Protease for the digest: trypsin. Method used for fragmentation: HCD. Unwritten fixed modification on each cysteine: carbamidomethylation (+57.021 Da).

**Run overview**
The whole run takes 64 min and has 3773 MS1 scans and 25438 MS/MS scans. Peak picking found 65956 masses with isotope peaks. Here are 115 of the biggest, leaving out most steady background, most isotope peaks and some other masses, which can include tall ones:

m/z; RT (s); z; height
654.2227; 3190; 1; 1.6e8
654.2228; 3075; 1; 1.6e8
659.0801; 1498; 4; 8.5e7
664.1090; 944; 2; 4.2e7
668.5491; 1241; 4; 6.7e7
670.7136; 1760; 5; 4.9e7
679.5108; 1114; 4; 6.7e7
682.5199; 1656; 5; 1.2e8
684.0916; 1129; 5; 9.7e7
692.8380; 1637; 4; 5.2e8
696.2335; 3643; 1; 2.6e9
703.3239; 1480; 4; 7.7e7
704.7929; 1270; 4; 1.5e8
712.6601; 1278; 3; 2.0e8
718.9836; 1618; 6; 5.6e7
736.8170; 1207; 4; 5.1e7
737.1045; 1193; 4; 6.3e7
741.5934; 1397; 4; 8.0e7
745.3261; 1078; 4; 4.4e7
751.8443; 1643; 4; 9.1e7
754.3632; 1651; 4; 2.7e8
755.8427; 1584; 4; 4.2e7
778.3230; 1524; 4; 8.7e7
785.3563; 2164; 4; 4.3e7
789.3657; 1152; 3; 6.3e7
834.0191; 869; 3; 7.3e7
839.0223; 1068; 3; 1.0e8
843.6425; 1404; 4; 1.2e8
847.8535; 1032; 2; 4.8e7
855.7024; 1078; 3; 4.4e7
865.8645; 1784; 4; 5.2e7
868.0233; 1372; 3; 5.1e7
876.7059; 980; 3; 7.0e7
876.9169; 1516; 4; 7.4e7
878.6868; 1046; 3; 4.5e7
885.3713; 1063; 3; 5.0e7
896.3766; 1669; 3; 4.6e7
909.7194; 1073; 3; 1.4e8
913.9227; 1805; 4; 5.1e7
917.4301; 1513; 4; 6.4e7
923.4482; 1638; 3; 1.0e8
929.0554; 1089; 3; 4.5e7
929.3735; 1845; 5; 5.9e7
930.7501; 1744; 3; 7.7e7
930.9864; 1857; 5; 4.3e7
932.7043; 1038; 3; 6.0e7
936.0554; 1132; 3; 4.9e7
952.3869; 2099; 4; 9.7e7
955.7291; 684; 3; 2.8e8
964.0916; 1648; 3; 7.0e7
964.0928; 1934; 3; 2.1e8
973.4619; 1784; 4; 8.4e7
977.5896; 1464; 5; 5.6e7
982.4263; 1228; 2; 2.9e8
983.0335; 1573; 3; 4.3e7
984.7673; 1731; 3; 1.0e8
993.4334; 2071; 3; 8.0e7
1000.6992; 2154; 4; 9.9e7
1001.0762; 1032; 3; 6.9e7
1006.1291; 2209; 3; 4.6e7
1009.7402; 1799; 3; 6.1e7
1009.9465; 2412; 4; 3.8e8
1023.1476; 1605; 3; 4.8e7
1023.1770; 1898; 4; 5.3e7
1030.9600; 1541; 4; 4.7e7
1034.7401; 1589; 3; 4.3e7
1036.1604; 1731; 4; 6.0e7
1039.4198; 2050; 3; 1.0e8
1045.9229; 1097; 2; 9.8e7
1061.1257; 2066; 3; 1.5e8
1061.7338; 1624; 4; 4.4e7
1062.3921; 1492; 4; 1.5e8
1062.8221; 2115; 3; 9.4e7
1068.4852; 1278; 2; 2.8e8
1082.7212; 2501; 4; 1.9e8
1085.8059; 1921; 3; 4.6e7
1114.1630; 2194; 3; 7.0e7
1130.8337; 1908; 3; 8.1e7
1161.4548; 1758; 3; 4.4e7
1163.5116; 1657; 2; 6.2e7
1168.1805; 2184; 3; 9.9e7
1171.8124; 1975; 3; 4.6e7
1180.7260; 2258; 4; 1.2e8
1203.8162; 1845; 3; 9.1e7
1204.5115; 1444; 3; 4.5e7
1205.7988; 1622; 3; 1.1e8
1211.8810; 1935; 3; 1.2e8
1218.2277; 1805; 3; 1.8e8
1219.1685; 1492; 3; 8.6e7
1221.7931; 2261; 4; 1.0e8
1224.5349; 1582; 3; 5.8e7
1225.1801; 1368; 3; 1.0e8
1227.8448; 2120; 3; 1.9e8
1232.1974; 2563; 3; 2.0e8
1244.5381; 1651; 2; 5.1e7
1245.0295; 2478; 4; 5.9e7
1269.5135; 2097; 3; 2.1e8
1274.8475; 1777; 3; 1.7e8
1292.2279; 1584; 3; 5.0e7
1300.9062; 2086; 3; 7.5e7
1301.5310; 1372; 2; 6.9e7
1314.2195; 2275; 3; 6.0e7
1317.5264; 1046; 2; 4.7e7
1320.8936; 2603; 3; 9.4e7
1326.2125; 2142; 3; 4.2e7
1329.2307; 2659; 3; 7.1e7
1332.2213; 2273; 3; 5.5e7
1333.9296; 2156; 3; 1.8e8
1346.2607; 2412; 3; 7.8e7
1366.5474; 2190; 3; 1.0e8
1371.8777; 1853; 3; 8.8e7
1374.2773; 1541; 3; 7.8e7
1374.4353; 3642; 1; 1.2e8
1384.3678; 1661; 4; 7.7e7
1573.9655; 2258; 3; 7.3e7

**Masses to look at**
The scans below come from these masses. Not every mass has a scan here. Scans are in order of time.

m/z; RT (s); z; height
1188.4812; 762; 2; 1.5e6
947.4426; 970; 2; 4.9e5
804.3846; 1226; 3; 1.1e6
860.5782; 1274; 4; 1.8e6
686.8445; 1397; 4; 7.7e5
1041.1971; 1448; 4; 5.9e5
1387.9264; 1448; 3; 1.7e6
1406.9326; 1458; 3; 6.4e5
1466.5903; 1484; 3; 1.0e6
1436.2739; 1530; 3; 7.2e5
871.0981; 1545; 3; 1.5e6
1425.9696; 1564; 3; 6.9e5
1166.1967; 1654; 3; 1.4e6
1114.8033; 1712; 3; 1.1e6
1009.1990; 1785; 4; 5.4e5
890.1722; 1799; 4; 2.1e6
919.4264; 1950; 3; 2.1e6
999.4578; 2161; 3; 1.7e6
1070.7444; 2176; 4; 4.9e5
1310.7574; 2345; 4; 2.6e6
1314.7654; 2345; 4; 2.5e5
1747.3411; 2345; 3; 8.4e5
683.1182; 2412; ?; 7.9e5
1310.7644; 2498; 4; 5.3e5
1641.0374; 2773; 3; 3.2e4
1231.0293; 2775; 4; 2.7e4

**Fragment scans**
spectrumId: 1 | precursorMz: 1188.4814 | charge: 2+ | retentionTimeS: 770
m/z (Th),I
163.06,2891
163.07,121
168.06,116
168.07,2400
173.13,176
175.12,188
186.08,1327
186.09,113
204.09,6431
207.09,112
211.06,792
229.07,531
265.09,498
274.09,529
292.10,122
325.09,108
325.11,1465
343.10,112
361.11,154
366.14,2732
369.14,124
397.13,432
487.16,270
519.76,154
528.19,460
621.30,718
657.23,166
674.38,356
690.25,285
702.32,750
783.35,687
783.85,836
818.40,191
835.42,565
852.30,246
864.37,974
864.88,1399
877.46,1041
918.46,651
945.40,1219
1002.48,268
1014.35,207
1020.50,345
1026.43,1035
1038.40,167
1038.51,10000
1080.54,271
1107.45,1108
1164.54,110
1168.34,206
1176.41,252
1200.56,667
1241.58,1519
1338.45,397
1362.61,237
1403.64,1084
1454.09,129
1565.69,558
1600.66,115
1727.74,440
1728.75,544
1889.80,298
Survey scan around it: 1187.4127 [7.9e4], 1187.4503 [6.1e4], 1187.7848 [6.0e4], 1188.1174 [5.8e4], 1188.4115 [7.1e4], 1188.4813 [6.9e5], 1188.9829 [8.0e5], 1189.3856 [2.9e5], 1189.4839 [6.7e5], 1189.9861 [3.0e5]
Top hit: no confident match

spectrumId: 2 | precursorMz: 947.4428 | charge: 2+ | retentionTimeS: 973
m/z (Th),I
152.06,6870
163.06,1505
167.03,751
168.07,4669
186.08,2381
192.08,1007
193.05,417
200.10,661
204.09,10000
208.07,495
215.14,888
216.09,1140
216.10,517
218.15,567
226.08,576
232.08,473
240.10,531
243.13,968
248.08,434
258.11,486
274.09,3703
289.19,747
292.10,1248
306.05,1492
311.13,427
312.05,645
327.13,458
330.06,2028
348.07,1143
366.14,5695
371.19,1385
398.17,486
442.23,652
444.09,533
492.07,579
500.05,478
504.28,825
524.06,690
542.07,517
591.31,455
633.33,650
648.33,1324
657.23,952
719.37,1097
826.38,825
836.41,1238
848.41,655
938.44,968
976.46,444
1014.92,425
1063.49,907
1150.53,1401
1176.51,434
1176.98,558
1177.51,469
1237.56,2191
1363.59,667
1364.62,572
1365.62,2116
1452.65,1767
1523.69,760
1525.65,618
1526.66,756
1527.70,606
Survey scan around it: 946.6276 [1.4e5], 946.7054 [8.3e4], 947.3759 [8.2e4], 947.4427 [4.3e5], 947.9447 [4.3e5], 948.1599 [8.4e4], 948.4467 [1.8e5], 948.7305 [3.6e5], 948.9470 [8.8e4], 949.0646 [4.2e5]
Top hit: LEQASGASSSQEAGSSQAAK (99%)
Explained peaks:
- 215.14: a2
- 216.10: internal ASG
- 218.15: y2
- 240.10: internal EAG-H2O
- 243.13: b2
- 258.11: internal EAG
- 289.19: y3
- 371.19: b3
- 442.23: b4
- 504.28: y5
- 591.31: y6
- 648.33: y7
- 719.37: y8
- 826.38: y18++
- 848.41: y9
- 938.44: prec-H2O++
- 976.46: y10
- 1063.49: y11
- 1150.53: y12
- 1237.56: y13
- 1365.62: y15
- 1452.65: y16
- 1523.69: y17

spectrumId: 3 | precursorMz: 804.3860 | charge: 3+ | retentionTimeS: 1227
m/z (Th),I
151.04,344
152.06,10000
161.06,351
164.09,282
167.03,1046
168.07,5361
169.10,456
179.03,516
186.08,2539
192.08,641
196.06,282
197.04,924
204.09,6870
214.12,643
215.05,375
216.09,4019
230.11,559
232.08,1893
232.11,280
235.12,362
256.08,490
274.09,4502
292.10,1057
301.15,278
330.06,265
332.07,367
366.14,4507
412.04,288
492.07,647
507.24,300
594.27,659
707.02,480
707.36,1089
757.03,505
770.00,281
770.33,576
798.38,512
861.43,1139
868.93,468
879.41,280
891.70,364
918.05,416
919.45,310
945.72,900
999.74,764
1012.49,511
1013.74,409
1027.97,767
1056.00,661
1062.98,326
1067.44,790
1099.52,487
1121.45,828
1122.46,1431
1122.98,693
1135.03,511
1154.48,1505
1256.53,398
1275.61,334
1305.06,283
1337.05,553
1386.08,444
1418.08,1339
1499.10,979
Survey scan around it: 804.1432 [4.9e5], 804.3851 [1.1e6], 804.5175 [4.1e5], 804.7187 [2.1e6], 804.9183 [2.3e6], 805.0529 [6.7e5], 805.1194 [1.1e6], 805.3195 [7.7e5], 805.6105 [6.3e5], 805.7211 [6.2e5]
Top hit: AAASSGETPHQVGQTQGPISGDTSK (90%)
Explained peaks:
- 214.12: b3
- 301.15: b4
- 507.24: y5
- 594.27: y6
- 707.36: y7
- 757.03: y23+++
- 798.38: prec-H2O+++
- 861.43: y9
- 868.93: y17++
- 919.45: y18++
- 1012.49: y20++
- 1056.00: y21++
- 1099.52: y22++
- 1135.03: y23++
- 1275.61: y13

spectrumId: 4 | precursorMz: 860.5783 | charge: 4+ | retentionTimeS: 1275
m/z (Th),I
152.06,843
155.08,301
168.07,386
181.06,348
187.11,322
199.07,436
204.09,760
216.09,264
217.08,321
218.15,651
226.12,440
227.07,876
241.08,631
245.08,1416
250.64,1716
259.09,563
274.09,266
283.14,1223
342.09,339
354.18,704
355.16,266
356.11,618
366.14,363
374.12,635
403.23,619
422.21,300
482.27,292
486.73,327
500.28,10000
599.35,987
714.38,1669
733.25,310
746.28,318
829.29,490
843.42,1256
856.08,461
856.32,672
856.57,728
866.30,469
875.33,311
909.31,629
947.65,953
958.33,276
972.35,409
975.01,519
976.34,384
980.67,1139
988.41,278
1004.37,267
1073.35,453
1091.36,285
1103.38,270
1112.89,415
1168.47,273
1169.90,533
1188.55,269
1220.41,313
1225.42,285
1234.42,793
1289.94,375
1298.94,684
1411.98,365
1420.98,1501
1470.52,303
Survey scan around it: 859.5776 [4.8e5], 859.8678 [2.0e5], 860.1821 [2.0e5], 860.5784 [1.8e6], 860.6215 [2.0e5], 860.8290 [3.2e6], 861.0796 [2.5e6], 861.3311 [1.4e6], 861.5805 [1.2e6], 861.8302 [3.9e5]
Top hit: EDDEDKDEDEEDEEDKEEDEEEDVPGQAK (90%)
Explained peaks:
- 155.08: internal PG
- 217.08: a2
- 218.15: y2
- 227.07: b2-H2O
- 241.08: internal EE-H2O
- 245.08: b2
- 250.64: y5++
- 259.09: internal EE
- 283.14: internal PGQ
- 342.09: b3-H2O
- 354.18: internal PGQA
- 356.11: internal EDE-H2O
- 374.12: internal EDE
- 403.23: y4
- 422.21: y8++
- 486.73: y9++
- 500.28: y5
- 599.35: y6
- 714.38: y7
- 829.29: b7-H2O
- 843.42: y8
- 856.08: prec-H2O++++
- 856.32: prec-NH3++++
- 856.57: prec-NH3++++ 13C
- 866.30: b21+++
- 909.31: b22+++
- 947.65: b23+++
- 958.33: b8-H2O
- 976.34: b8
- 980.67: b24+++
- 988.41: y17++
- 1073.35: b9-H2O
- 1091.36: b9
- 1103.38: b18-H2O++
- 1169.90: b19++
- 1220.41: b10
- 1225.42: b20-H2O++
- 1234.42: b20++
- 1289.94: b21-H2O++
- 1298.94: b21++
- 1411.98: b23-H2O++
- 1420.98: b23++
- 1470.52: b24++

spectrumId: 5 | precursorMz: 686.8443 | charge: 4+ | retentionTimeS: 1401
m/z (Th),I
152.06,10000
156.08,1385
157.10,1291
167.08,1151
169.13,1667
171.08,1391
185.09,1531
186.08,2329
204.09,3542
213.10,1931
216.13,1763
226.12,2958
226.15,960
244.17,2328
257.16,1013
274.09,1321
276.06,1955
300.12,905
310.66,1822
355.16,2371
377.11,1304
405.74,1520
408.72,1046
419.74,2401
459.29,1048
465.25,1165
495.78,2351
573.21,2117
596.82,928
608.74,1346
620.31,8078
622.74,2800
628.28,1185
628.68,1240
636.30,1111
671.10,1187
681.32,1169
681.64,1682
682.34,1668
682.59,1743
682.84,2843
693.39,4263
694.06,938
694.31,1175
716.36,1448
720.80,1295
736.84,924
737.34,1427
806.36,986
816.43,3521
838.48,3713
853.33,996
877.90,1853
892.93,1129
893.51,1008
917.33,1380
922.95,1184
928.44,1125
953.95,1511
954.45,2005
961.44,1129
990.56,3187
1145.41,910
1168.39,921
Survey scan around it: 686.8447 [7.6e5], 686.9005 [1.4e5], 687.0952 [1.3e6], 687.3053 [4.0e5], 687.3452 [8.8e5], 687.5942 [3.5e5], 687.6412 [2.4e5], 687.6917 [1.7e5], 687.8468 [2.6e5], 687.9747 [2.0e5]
Top hit: KQKPQEVPQENGM(+15.99)EDPSISFSKPK (90%)
Explained peaks:
- 226.15: y2-H2O
- 244.17: y2
- 257.16: b2
- 300.12: internal DPS
- 355.16: internal PQE
- 419.74: b7++
- 459.29: y4
- 495.78: y9++
- 596.82: b10++
- 636.30: y17+++
- 682.34: b12++
- 682.59: prec-NH3++++
- 682.84: prec-NH3++++ 13C
- 693.39: y6
- 838.48: b7
- 877.90: b15++
- 893.51: y8
- 953.95: y17++
- 954.45: y17++ 13C
- 990.56: y9

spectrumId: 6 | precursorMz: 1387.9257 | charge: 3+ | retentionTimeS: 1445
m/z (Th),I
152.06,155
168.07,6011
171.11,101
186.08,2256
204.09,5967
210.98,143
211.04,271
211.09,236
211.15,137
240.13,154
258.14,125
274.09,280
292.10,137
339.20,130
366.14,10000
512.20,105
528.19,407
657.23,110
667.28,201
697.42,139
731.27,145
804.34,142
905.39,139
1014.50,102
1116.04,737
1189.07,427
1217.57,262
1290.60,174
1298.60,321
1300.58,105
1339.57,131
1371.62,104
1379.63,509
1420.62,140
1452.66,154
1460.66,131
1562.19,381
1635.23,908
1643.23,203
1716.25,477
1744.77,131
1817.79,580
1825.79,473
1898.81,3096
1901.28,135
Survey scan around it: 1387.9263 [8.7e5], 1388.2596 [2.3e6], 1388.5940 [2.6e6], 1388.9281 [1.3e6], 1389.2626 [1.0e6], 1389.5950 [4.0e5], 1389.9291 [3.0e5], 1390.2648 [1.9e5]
Top hit: VASVININPNTTHSTGSCR, glycosylated (about 2134 Da of glycan, composition uncertain) (90%)
Explained peaks:
- 168.07: ox HexNAc-2H2O
- 171.11: b2
- 186.08: ox HexNAc-H2O
- 204.09: ox HexNAc
- 240.13: b3-H2O
- 258.14: b3
- 339.20: b4-H2O
- 366.14: ox HexHexNAc
- 512.20: ox HexHexNAcFuc
- 528.19: ox Hex2HexNAc
- 667.28: y6
- 697.42: b7
- 804.34: y7
- 905.39: y8
- 1014.50: Y0++
- 1116.04: Y1++
- 1189.07: Y1+Fuc++
- 1217.57: Y2++
- 1290.60: Y2+Fuc++
- 1298.60: Y3++
- 1379.63: Y4++
- 1460.66: Y5++

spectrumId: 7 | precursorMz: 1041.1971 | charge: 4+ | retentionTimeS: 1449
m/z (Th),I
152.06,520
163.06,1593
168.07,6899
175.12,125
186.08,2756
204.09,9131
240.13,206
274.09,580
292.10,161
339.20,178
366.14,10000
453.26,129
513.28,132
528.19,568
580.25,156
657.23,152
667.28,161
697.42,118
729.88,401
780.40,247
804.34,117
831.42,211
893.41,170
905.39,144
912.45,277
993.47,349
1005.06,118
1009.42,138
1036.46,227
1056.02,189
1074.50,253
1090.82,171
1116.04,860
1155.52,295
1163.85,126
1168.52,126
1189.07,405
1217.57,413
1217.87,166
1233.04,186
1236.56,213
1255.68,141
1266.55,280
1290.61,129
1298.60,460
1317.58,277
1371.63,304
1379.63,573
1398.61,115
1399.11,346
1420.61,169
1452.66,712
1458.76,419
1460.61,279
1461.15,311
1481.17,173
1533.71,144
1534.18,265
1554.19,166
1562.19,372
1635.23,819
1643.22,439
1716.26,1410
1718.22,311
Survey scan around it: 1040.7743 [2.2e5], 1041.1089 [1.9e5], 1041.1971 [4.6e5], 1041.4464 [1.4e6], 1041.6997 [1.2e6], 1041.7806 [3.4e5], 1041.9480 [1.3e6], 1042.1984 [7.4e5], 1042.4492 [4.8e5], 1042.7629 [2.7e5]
Top hit: VASVININPNTTHSTGSCR with an N-glycan of about 2134 Da, composition not settled (90%)
Explained peaks:
- 168.07: ox HexNAc-2H2O
- 175.12: y1
- 186.08: ox HexNAc-H2O
- 204.09: ox HexNAc
- 240.13: b3-H2O
- 339.20: b4-H2O
- 366.14: ox HexHexNAc
- 528.19: ox Hex2HexNAc
- 580.25: y5
- 667.28: y6
- 697.42: b7
- 804.34: y7
- 905.39: y8
- 1116.04: Y1++
- 1189.07: Y1+Fuc++
- 1217.57: Y2++
- 1290.61: Y2+Fuc++
- 1298.60: Y3++
- 1379.63: Y4++

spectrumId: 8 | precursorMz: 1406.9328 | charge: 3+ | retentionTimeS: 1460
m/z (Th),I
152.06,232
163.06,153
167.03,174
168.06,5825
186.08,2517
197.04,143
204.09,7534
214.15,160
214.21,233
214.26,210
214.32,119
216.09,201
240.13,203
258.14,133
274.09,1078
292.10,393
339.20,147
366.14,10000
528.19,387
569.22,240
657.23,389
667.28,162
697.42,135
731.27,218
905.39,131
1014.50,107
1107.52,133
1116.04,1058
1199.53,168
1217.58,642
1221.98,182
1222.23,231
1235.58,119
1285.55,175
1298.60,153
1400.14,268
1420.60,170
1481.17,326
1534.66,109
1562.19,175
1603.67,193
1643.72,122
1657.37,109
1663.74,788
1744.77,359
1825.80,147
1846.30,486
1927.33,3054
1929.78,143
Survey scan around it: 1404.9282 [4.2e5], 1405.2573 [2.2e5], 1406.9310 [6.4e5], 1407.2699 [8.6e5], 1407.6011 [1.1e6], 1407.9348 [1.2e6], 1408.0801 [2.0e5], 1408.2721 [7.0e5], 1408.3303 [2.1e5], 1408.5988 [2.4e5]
Top hit: VASVININPNTTHSTGSCR with an N-glycan of about 2191 Da, composition not settled (90%)
Explained peaks:
- 168.06: ox HexNAc-2H2O
- 186.08: ox HexNAc-H2O
- 204.09: ox HexNAc
- 240.13: b3-H2O
- 258.14: b3
- 339.20: b4-H2O
- 366.14: ox HexHexNAc
- 528.19: ox Hex2HexNAc
- 667.28: y6
- 697.42: b7
- 905.39: y8
- 1014.50: Y0++
- 1116.04: Y1++
- 1199.53: y11-H2O
- 1217.58: Y2++
- 1298.60: Y3++

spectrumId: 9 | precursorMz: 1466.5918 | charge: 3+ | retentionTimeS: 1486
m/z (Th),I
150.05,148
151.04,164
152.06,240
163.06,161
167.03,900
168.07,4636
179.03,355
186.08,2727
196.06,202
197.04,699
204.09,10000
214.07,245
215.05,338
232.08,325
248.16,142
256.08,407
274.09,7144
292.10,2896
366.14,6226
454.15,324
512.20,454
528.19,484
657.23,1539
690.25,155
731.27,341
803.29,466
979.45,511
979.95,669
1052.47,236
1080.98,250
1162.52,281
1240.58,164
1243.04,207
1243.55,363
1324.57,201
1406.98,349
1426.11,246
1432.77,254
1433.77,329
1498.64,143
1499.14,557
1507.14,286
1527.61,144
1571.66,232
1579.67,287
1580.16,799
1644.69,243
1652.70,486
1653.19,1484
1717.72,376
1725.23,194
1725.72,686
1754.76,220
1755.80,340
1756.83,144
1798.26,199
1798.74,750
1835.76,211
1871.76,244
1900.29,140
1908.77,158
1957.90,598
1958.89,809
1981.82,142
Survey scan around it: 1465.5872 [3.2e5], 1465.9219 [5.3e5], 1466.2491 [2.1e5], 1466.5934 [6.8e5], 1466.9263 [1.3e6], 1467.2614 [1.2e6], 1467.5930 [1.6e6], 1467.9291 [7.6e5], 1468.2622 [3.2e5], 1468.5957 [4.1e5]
Top hit: no reliable match

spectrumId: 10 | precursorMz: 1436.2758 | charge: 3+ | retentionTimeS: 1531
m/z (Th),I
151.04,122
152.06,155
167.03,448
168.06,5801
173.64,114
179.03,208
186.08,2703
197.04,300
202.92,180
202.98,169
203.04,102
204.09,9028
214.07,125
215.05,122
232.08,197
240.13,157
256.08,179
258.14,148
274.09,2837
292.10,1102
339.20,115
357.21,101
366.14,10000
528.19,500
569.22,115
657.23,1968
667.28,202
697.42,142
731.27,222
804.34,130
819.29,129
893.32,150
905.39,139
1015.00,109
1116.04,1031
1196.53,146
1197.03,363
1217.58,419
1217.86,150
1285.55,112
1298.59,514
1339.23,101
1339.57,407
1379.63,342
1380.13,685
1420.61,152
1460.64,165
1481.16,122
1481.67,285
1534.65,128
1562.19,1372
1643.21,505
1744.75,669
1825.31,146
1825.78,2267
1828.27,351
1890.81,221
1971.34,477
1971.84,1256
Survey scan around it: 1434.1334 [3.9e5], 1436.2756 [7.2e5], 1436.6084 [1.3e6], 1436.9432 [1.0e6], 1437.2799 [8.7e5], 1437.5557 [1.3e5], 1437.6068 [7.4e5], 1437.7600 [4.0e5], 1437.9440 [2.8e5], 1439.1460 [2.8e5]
Top hit: VASVININPN(+2278.81)TTHSTGSCR (90%)
Explained peaks:
- 168.06: ox HexNAc-2H2O
- 186.08: ox HexNAc-H2O
- 204.09: ox HexNAc
- 240.13: b3-H2O
- 258.14: b3
- 274.09: ox NeuAc-H2O
- 292.10: ox NeuAc
- 339.20: b4-H2O
- 357.21: b4
- 366.14: ox HexHexNAc
- 528.19: ox Hex2HexNAc
- 657.23: ox HexHexNAcNeuAc
- 667.28: y6
- 697.42: b7
- 804.34: y7
- 905.39: y8
- 1116.04: Y1++
- 1217.58: Y2++
- 1298.59: Y3++
- 1379.63: Y4++
- 1380.13: Y4++ 13C

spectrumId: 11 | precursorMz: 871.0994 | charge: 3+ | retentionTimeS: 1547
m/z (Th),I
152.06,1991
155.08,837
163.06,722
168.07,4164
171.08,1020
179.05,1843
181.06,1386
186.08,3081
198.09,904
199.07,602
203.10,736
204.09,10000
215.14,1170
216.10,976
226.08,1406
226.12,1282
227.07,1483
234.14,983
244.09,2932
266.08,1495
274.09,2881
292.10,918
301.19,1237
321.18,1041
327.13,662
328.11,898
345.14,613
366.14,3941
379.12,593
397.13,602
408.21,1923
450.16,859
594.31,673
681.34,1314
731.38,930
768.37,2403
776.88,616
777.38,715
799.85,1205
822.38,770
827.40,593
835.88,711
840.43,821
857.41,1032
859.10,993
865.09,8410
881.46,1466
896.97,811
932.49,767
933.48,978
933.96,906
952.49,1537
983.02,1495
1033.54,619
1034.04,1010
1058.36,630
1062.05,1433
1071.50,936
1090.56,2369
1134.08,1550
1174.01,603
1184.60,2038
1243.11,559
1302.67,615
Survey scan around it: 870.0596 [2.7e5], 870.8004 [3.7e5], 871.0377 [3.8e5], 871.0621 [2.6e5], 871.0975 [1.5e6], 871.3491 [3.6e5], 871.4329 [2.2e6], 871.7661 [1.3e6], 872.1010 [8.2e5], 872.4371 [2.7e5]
Top hit: QDTSGGTTALRPSASTQALSSSVSSSK (99%)
Explained peaks:
- 203.10: internal TT
- 216.10: a2
- 226.08: b2-H2O
- 227.07: b2-NH3
- 234.14: y2
- 244.09: b2
- 321.18: y3
- 327.13: b3-H2O
- 328.11: b3-NH3
- 345.14: b3
- 408.21: y4
- 594.31: y6
- 681.34: y7
- 768.37: y8
- 840.43: y17++
- 857.41: b18-NH3++
- 865.09: prec-H2O+++
- 881.46: y9
- 896.97: y18++
- 932.49: y19++
- 952.49: y10
- 983.02: y20++
- 1033.54: y21++
- 1034.04: y21++ 13C
- 1062.05: y22++
- 1071.50: b11-NH3
- 1090.56: y23++
- 1134.08: y24++
- 1184.60: y25++

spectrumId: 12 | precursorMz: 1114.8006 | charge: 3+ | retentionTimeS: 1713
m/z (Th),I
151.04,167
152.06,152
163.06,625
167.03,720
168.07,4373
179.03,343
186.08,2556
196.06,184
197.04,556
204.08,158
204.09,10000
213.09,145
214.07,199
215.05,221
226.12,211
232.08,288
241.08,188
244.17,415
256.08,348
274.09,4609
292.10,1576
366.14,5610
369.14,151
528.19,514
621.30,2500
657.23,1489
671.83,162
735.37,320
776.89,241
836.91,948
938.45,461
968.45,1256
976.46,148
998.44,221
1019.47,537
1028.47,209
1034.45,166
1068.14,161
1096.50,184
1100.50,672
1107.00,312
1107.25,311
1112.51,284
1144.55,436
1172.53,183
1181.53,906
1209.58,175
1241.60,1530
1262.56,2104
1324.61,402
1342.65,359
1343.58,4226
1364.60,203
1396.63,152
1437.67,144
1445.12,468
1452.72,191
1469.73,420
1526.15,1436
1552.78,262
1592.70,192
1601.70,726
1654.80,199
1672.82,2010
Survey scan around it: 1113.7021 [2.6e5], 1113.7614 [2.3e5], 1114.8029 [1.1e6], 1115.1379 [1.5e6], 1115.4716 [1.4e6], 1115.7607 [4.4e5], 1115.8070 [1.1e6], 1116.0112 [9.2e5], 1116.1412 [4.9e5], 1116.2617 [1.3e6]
Top hit: GRDIYTFDGALN(+1872.65)K (90%)
Explained peaks:
- 168.07: ox HexNAc-2H2O
- 186.08: ox HexNAc-H2O
- 204.09: ox HexNAc
- 274.09: ox NeuAc-H2O
- 292.10: ox NeuAc
- 366.14: ox HexHexNAc
- 528.19: ox Hex2HexNAc
- 657.23: ox HexHexNAcNeuAc
- 735.37: Y0++
- 836.91: Y1++
- 938.45: Y2++
- 968.45: b8
- 1019.47: Y3++
- 1096.50: b10
- 1100.50: Y4++
- 1181.53: Y5++
- 1209.58: b11
- 1469.73: Y0
- 1672.82: Y1

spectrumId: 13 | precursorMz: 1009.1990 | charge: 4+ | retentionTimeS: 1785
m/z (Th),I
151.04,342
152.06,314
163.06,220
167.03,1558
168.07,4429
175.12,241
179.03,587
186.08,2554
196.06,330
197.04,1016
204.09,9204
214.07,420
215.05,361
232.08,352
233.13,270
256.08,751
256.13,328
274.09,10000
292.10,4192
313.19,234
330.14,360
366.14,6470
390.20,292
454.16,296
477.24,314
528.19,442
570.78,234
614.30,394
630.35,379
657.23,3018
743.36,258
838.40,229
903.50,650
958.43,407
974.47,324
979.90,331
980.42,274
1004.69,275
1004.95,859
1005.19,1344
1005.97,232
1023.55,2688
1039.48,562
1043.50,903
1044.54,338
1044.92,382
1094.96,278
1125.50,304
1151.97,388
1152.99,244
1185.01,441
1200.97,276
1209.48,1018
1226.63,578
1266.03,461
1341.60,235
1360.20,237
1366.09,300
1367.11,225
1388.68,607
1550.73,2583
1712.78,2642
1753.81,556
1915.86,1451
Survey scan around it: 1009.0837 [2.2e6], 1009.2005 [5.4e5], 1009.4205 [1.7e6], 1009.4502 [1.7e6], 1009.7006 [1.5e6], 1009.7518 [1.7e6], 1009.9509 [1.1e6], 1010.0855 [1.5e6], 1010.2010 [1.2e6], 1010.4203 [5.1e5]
Top hit: SSVLKDPDSNPYSLLDNTESDQTADTDASESHHSTNR (90%)
Explained peaks:
- 175.12: y1
- 256.13: b3-H2O
- 477.24: y4
- 570.78: b11++
- 614.30: y5
- 630.35: b6
- 743.36: b14-H2O++
- 838.40: y7
- 979.90: y18++
- 1004.69: prec-H2O++++
- 1004.95: prec-NH3++++
- 1005.19: prec-NH3++++ 13C
- 1043.50: b10
- 1094.96: y20++
- 1125.50: y10
- 1151.97: y21++
- 1200.97: y22-NH3++
- 1209.48: y22++
- 1266.03: y23++
- 1366.09: y25++

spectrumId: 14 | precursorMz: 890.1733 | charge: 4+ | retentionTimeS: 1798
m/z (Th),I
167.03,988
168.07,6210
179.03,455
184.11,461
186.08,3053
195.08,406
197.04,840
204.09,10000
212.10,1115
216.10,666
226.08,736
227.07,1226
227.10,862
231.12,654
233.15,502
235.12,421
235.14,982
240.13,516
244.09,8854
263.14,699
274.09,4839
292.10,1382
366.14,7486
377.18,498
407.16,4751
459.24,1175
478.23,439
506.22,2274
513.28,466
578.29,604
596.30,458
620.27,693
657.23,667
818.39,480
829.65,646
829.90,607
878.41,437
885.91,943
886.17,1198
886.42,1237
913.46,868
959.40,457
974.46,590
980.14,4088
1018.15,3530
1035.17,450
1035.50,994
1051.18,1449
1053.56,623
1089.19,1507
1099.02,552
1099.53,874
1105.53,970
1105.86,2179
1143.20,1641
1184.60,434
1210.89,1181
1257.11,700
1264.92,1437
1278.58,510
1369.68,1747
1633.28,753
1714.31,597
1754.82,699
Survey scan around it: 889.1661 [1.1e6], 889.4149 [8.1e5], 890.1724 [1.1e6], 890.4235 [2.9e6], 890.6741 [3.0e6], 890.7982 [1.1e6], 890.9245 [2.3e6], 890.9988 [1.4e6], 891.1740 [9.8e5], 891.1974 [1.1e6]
Top hit: DQYVNPNSQTTLGQEKPSEQEMSEIKHPETI (90%)
Explained peaks:
- 216.10: a2
- 226.08: b2-H2O
- 227.07: b2-NH3
- 233.15: y2
- 244.09: b2
- 377.18: internal YVN
- 407.16: b3
- 459.24: y4
- 478.23: a4
- 506.22: b4
- 578.29: y5-H2O
- 596.30: y5
- 620.27: b5
- 885.91: prec-NH3++++
- 886.17: prec-NH3++++ 13C
- 886.42: prec-NH3++++ 13C2
- 980.14: y26+++
- 1018.15: y27+++
- 1051.18: y28+++
- 1053.56: y9
- 1099.02: y19++
- 1099.53: y19++ 13C
- 1105.53: y29+++
- 1105.86: y29+++ 13C
- 1184.60: y10
- 1754.82: y15

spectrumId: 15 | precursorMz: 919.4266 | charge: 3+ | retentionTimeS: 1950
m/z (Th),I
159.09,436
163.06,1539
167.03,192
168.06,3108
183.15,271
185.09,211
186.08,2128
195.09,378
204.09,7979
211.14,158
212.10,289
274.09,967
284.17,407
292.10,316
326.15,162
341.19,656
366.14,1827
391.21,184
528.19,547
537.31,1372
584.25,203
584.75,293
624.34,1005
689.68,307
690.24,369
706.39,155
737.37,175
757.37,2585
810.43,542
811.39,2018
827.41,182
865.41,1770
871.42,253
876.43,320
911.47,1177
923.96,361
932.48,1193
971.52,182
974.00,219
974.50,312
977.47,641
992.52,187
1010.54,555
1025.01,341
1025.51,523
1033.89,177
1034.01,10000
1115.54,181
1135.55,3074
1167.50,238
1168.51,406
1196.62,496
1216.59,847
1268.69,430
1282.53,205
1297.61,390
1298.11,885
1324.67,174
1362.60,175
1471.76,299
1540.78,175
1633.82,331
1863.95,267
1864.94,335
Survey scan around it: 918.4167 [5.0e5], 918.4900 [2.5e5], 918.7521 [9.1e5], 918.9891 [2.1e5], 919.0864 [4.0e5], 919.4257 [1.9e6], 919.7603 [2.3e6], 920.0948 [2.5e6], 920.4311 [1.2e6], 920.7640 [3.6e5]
Top hit: IPNNTQWVTWSPVGHK plus an N-glycan near 892 Da; its composition is open (90%)
Explained peaks:
- 159.09: W immonium
- 168.06: ox HexNAc-2H2O
- 183.15: a2
- 185.09: internal SP
- 186.08: ox HexNAc-H2O
- 195.09: internal GH
- 204.09: ox HexNAc
- 211.14: b2
- 212.10: internal PN
- 284.17: y2
- 326.15: internal PNN
- 341.19: y3
- 366.14: ox HexHexNAc
- 391.21: internal PVGH
- 528.19: ox Hex2HexNAc
- 537.31: y5
- 624.34: y6
- 689.68: Y1+++
- 757.37: Y2+++
- 810.43: y7
- 811.39: Y3+++
- 827.41: y14++
- 865.41: Y4+++
- 911.47: y8
- 932.48: Y0++
- 992.52: y9-H2O
- 1010.54: y9
- 1034.01: Y1++
- 1135.55: Y2++
- 1196.62: y10
- 1216.59: Y3++
- 1297.61: Y4++
- 1298.11: Y4++ 13C
- 1324.67: y11
- 1863.95: Y0
- 1864.94: Y0 13C

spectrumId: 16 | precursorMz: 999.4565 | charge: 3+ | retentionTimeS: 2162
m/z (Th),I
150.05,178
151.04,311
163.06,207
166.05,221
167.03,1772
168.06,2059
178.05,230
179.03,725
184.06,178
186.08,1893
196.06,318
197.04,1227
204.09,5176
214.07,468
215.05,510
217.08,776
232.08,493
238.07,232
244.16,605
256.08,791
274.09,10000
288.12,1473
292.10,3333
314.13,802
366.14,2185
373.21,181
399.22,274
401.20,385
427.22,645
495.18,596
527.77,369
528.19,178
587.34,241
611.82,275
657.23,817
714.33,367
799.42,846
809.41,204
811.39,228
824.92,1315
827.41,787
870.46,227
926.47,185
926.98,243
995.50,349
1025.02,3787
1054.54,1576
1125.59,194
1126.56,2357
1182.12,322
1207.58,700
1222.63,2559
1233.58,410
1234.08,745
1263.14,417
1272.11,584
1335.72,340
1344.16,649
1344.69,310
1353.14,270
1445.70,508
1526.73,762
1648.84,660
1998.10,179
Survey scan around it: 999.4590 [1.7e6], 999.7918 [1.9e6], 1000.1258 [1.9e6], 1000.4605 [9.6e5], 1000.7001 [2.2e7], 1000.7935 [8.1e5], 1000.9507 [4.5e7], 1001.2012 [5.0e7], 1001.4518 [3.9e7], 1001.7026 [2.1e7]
Top hit: SEALPTDLPAPSAPDLTEPK plus O-linked sugar of composition HexNAc1Hex1NeuAc2 (+947.323 Da), site not determined (90%)
Explained peaks:
- 168.06: ox HexNAc-2H2O
- 186.08: ox HexNAc-H2O
- 204.09: ox HexNAc
- 217.08: b2
- 244.16: y2
- 274.09: ox NeuAc-H2O
- 288.12: b3
- 292.10: ox NeuAc
- 314.13: internal PTD
- 366.14: ox HexHexNAc
- 373.21: y3
- 401.20: b4
- 427.22: y8-NH3++
- 527.77: y10++
- 587.34: y5
- 611.82: y12++
- 657.23: ox HexHexNAcNeuAc
- 714.33: b7
- 799.42: y7
- 824.92: y16++
- 827.41: b8
- 870.46: y8
- 995.50: b10
- 1025.02: Y0++
- 1054.54: y10
- 1126.56: Y1++
- 1222.63: y12
- 1335.72: y13
- 1648.84: y16

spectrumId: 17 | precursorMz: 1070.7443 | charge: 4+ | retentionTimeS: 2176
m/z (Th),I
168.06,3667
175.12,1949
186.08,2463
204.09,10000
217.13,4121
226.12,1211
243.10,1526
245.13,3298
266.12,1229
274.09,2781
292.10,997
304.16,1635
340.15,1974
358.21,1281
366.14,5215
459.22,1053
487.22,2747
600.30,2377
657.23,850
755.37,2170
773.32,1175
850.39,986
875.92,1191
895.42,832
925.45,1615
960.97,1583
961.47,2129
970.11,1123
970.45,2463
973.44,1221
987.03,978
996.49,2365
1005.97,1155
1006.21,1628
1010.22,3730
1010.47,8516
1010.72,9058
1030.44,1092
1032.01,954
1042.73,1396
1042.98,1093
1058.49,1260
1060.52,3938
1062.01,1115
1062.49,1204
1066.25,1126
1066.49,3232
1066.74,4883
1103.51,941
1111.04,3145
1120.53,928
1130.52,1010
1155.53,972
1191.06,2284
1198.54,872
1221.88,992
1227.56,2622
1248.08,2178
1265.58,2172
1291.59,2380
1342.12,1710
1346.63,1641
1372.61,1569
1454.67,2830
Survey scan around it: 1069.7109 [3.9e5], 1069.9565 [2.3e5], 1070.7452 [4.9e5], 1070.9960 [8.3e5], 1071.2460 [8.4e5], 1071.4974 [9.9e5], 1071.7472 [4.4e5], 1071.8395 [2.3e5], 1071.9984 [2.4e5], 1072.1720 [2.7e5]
Top hit: (+42.01)-AEPFLSEYQHQPQTSNCTGAAAVQEELNPERPPGAEER (99%)
Explained peaks:
- 175.12: y1
- 217.13: internal PF-CO
- 226.12: internal QP
- 243.10: b2
- 245.13: internal PF
- 266.12: internal QH
- 304.16: y2
- 340.15: b3
- 358.21: internal PFL
- 459.22: a4
- 487.22: b4
- 600.30: b5
- 755.37: y7
- 875.92: y15++
- 925.45: y16++
- 960.97: y17++
- 961.47: y17++ 13C
- 970.11: y27+++
- 970.45: y27+++ 13C
- 996.49: y18++
- 1010.22: y36++++
- 1010.47: y36++++ 13C
- 1010.72: y36++++ 13C2
- 1030.44: b17++
- 1032.01: y19++
- 1058.49: y29+++
- 1060.52: y20++
- 1066.49: prec-NH3++++
- 1066.74: prec-NH3++++ 13C
- 1111.04: y21++
- 1120.53: y10-NH3
- 1155.53: y31+++
- 1191.06: y22++
- 1198.54: y32+++
- 1227.56: y33+++
- 1248.08: y23++
- 1291.59: y24++
- 1342.12: y25++
- 1346.63: y36+++
- 1372.61: b11
- 1454.67: y27++

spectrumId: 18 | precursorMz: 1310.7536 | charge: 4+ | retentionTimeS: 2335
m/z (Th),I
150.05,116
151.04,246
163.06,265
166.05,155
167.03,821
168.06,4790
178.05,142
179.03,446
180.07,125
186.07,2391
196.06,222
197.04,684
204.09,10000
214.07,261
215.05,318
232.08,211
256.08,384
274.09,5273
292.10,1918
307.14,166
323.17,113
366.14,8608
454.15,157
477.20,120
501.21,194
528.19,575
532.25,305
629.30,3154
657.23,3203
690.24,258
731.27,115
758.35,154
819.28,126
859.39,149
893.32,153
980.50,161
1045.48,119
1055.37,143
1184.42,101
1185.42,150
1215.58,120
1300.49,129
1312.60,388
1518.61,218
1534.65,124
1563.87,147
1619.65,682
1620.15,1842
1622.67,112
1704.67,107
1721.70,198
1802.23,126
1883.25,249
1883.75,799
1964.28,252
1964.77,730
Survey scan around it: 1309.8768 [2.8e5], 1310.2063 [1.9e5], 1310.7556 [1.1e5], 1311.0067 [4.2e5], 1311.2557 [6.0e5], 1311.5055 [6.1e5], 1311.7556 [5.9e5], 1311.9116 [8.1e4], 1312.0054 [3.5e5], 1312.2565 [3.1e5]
Top hit: no confident match

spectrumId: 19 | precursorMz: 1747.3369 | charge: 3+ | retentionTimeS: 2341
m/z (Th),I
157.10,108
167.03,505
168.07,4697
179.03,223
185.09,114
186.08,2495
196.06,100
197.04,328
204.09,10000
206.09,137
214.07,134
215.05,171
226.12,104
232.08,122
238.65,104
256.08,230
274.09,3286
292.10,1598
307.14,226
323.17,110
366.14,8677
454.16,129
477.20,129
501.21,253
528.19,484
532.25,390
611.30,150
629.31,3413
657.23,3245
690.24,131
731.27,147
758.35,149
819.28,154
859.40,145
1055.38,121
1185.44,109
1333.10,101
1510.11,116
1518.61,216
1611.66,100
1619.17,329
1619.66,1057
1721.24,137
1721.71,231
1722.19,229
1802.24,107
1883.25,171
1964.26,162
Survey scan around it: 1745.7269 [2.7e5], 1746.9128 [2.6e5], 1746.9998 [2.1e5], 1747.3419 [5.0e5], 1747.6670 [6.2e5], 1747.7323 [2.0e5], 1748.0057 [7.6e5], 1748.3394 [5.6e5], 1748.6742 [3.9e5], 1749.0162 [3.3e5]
Top hit: none found

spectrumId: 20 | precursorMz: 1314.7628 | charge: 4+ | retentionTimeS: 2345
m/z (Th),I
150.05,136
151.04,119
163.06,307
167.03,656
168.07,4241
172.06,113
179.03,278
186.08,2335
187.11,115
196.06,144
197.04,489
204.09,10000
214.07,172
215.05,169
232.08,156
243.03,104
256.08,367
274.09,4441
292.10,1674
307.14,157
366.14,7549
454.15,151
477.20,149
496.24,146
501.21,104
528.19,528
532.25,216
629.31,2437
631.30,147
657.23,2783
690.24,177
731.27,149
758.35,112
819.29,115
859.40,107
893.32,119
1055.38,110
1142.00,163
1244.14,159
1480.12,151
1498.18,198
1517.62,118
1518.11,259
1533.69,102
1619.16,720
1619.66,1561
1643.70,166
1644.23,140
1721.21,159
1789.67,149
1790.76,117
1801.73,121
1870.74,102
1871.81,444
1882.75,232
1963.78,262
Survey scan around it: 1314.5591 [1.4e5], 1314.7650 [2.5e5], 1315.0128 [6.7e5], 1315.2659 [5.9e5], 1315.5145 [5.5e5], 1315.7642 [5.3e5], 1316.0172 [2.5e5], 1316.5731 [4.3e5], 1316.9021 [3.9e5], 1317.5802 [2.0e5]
Top hit: SPYEMFGDEEVM(+15.99)CLNGNWTEPPQCK carrying about 2222 Da of N-glycan of unsettled composition (90%)
Explained peaks:
- 168.07: ox HexNAc-2H2O
- 186.08: ox HexNAc-H2O
- 204.09: ox HexNAc
- 274.09: ox NeuAc-H2O
- 292.10: ox NeuAc
- 307.14: y2
- 366.14: ox HexHexNAc
- 477.20: b4
- 528.19: ox Hex2HexNAc
- 532.25: y4
- 629.31: y5
- 657.23: ox HexHexNAcNeuAc
- 758.35: y6
- 859.40: y7
- 1517.62: Y0++
- 1518.11: Y0++ 13C
- 1619.16: Y1++
- 1619.66: Y1++ 13C
- 1801.73: Y3++
- 1882.75: Y4++
- 1963.78: Y5++

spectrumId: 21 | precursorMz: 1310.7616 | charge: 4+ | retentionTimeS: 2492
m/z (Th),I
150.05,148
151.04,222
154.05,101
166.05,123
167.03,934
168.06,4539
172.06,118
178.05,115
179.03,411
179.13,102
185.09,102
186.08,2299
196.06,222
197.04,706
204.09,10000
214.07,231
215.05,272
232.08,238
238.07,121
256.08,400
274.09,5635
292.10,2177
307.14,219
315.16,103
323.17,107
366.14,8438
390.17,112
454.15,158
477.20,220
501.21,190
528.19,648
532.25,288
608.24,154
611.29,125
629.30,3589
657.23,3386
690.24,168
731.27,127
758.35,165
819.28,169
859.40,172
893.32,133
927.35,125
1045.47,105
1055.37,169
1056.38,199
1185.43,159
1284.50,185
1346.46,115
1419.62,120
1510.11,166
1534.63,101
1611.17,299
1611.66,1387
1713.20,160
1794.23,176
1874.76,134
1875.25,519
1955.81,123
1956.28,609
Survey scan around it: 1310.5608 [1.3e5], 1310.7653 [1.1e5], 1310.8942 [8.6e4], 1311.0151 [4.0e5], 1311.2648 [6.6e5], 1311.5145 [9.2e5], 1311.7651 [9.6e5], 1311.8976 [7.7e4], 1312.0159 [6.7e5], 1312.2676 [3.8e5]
Top hit: SPYEMFGDEEVMCLNGNWTEPPQCK carrying about 2222 Da of N-glycan of unsettled composition (90%)
Explained peaks:
- 168.06: ox HexNAc-2H2O
- 185.09: b2
- 186.08: ox HexNAc-H2O
- 204.09: ox HexNAc
- 274.09: ox NeuAc-H2O
- 292.10: ox NeuAc
- 307.14: y2
- 315.16: y5++
- 323.17: internal PPQ
- 366.14: ox HexHexNAc
- 390.17: internal PYE
- 477.20: b4
- 528.19: ox Hex2HexNAc
- 532.25: y4
- 608.24: b5
- 629.30: y5
- 657.23: ox HexHexNAcNeuAc
- 758.35: y6
- 859.40: y7
- 927.35: b8
- 1045.47: y8
- 1056.38: b9
- 1185.43: b10
- 1284.50: b11
- 1611.17: Y1++
- 1874.76: Y4++
- 1875.25: Y4++ 13C

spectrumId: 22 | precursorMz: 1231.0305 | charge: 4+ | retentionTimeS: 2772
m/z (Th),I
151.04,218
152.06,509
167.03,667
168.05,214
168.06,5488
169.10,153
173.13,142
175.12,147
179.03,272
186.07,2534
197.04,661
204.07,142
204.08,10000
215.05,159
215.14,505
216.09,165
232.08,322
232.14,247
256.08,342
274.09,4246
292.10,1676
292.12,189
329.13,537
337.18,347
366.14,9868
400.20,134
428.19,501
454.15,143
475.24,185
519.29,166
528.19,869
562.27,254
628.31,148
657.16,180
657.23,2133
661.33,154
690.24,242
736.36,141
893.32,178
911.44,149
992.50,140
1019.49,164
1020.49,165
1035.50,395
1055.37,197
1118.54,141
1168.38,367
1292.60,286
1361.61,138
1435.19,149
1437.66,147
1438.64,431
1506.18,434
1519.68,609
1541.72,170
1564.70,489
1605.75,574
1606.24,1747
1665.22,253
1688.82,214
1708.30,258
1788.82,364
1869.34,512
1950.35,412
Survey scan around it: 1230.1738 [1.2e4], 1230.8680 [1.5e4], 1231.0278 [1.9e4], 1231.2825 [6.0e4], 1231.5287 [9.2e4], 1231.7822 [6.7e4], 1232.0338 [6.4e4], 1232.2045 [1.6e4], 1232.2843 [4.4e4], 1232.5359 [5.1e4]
Top hit: SIPACVPWSPYLFQPN(+1913.68)DTCIVSGWGR (90%)
Explained peaks:
- 168.06: ox HexNAc-2H2O
- 169.10: internal PA
- 173.13: a2
- 175.12: y1
- 186.07: ox HexNAc-H2O
- 204.08: ox HexNAc
- 232.14: y2
- 274.09: ox NeuAc-H2O
- 292.10: ox NeuAc
- 329.13: internal PAC
- 366.14: ox HexHexNAc
- 428.19: internal PACV
- 475.24: y4
- 528.19: ox Hex2HexNAc
- 562.27: y5
- 628.31: b6
- 657.23: ox HexHexNAcNeuAc
- 661.33: y6
- 911.44: b8
- 1035.50: y9
- 1361.61: y12
- 1605.75: Y1++
- 1606.24: Y1++ 13C
- 1869.34: Y4++
- 1950.35: Y5++

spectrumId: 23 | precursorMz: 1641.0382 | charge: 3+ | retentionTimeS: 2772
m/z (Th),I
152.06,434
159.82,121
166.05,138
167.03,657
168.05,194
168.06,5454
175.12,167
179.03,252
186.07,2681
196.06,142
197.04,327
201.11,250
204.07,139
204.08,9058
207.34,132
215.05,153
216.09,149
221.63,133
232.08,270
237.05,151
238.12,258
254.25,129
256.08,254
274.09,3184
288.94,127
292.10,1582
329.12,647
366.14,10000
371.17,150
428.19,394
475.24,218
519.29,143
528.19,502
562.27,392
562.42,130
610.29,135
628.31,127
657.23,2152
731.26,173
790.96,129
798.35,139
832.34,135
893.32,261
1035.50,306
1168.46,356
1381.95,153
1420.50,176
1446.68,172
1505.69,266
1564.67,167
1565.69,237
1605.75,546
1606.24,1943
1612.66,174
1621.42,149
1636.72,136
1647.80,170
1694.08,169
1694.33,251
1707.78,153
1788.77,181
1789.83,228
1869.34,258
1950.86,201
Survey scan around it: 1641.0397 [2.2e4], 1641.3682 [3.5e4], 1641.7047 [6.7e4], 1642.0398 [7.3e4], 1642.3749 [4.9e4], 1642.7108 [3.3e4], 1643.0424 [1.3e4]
Top hit: SIPACVPWSPYLFQPN(+1913.68)DTCIVSGWGR (90%)
Explained peaks:
- 168.06: ox HexNAc-2H2O
- 175.12: y1
- 186.07: ox HexNAc-H2O
- 204.08: ox HexNAc
- 274.09: ox NeuAc-H2O
- 292.10: ox NeuAc
- 329.12: internal PAC
- 366.14: ox HexHexNAc
- 371.17: internal PWS
- 428.19: internal PACV
- 475.24: y4
- 528.19: ox Hex2HexNAc
- 562.27: y5
- 610.29: b6-H2O
- 628.31: b6
- 657.23: ox HexHexNAcNeuAc
- 1035.50: y9
- 1605.75: Y1++
- 1606.24: Y1++ 13C
- 1869.34: Y4++

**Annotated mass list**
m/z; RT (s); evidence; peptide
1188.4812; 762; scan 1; no label
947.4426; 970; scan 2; LEQASGASSSQEAGSSQAAK
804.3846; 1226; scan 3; AAASSGETPHQVGQTQGPISGDTSK
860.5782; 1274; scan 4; EDDEDKDEDEEDEEDKEEDEEEDVPGQAK
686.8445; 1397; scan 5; KQKPQEVPQENGM(+15.99)EDPSISFSKPK
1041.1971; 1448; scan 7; VASVININPNTTHSTGSCR carrying about 2134 Da of N-glycan of unsettled composition
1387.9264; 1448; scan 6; VASVININPNTTHSTGSCR plus an N-glycan near 2134 Da; its composition is open
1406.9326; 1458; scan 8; VASVININPNTTHSTGSCR with an N-glycan of about 2191 Da, composition not settled
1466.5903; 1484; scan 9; no label
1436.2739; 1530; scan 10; VASVININPN(+2278.81)TTHSTGSCR
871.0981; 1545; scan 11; QDTSGGTTALRPSASTQALSSSVSSSK
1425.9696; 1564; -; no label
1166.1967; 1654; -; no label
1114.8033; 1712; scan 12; GRDIYTFDGALN(+1872.65)K
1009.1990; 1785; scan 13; SSVLKDPDSNPYSLLDNTESDQTADTDASESHHSTNR
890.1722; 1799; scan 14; DQYVNPNSQTTLGQEKPSEQEMSEIKHPETI
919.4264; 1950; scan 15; IPNNTQWVTWSPVGHK, glycosylated (about 892 Da of glycan, composition uncertain)
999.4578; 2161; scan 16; SEALPTDLPAPSAPDLTEPK and O-linked sugar of composition HexNAc1Hex1NeuAc2 (+947.323 Da), position not fixed by the fragments
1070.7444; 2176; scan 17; (+42.01)-AEPFLSEYQHQPQTSNCTGAAAVQEELNPERPPGAEER
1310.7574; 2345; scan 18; no label
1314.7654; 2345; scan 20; SPYEMFGDEEVM(+15.99)CLNGNWTEPPQCK carrying about 2222 Da of N-glycan of unsettled composition
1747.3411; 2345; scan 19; no label
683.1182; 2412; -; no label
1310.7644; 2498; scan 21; SPYEMFGDEEVMCLNGNWTEPPQCK carrying about 2222 Da of N-glycan of unsettled composition
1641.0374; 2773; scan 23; SIPACVPWSPYLFQPN(+1913.68)DTCIVSGWGR
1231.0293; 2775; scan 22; SIPACVPWSPYLFQPN(+1913.68)DTCIVSGWGR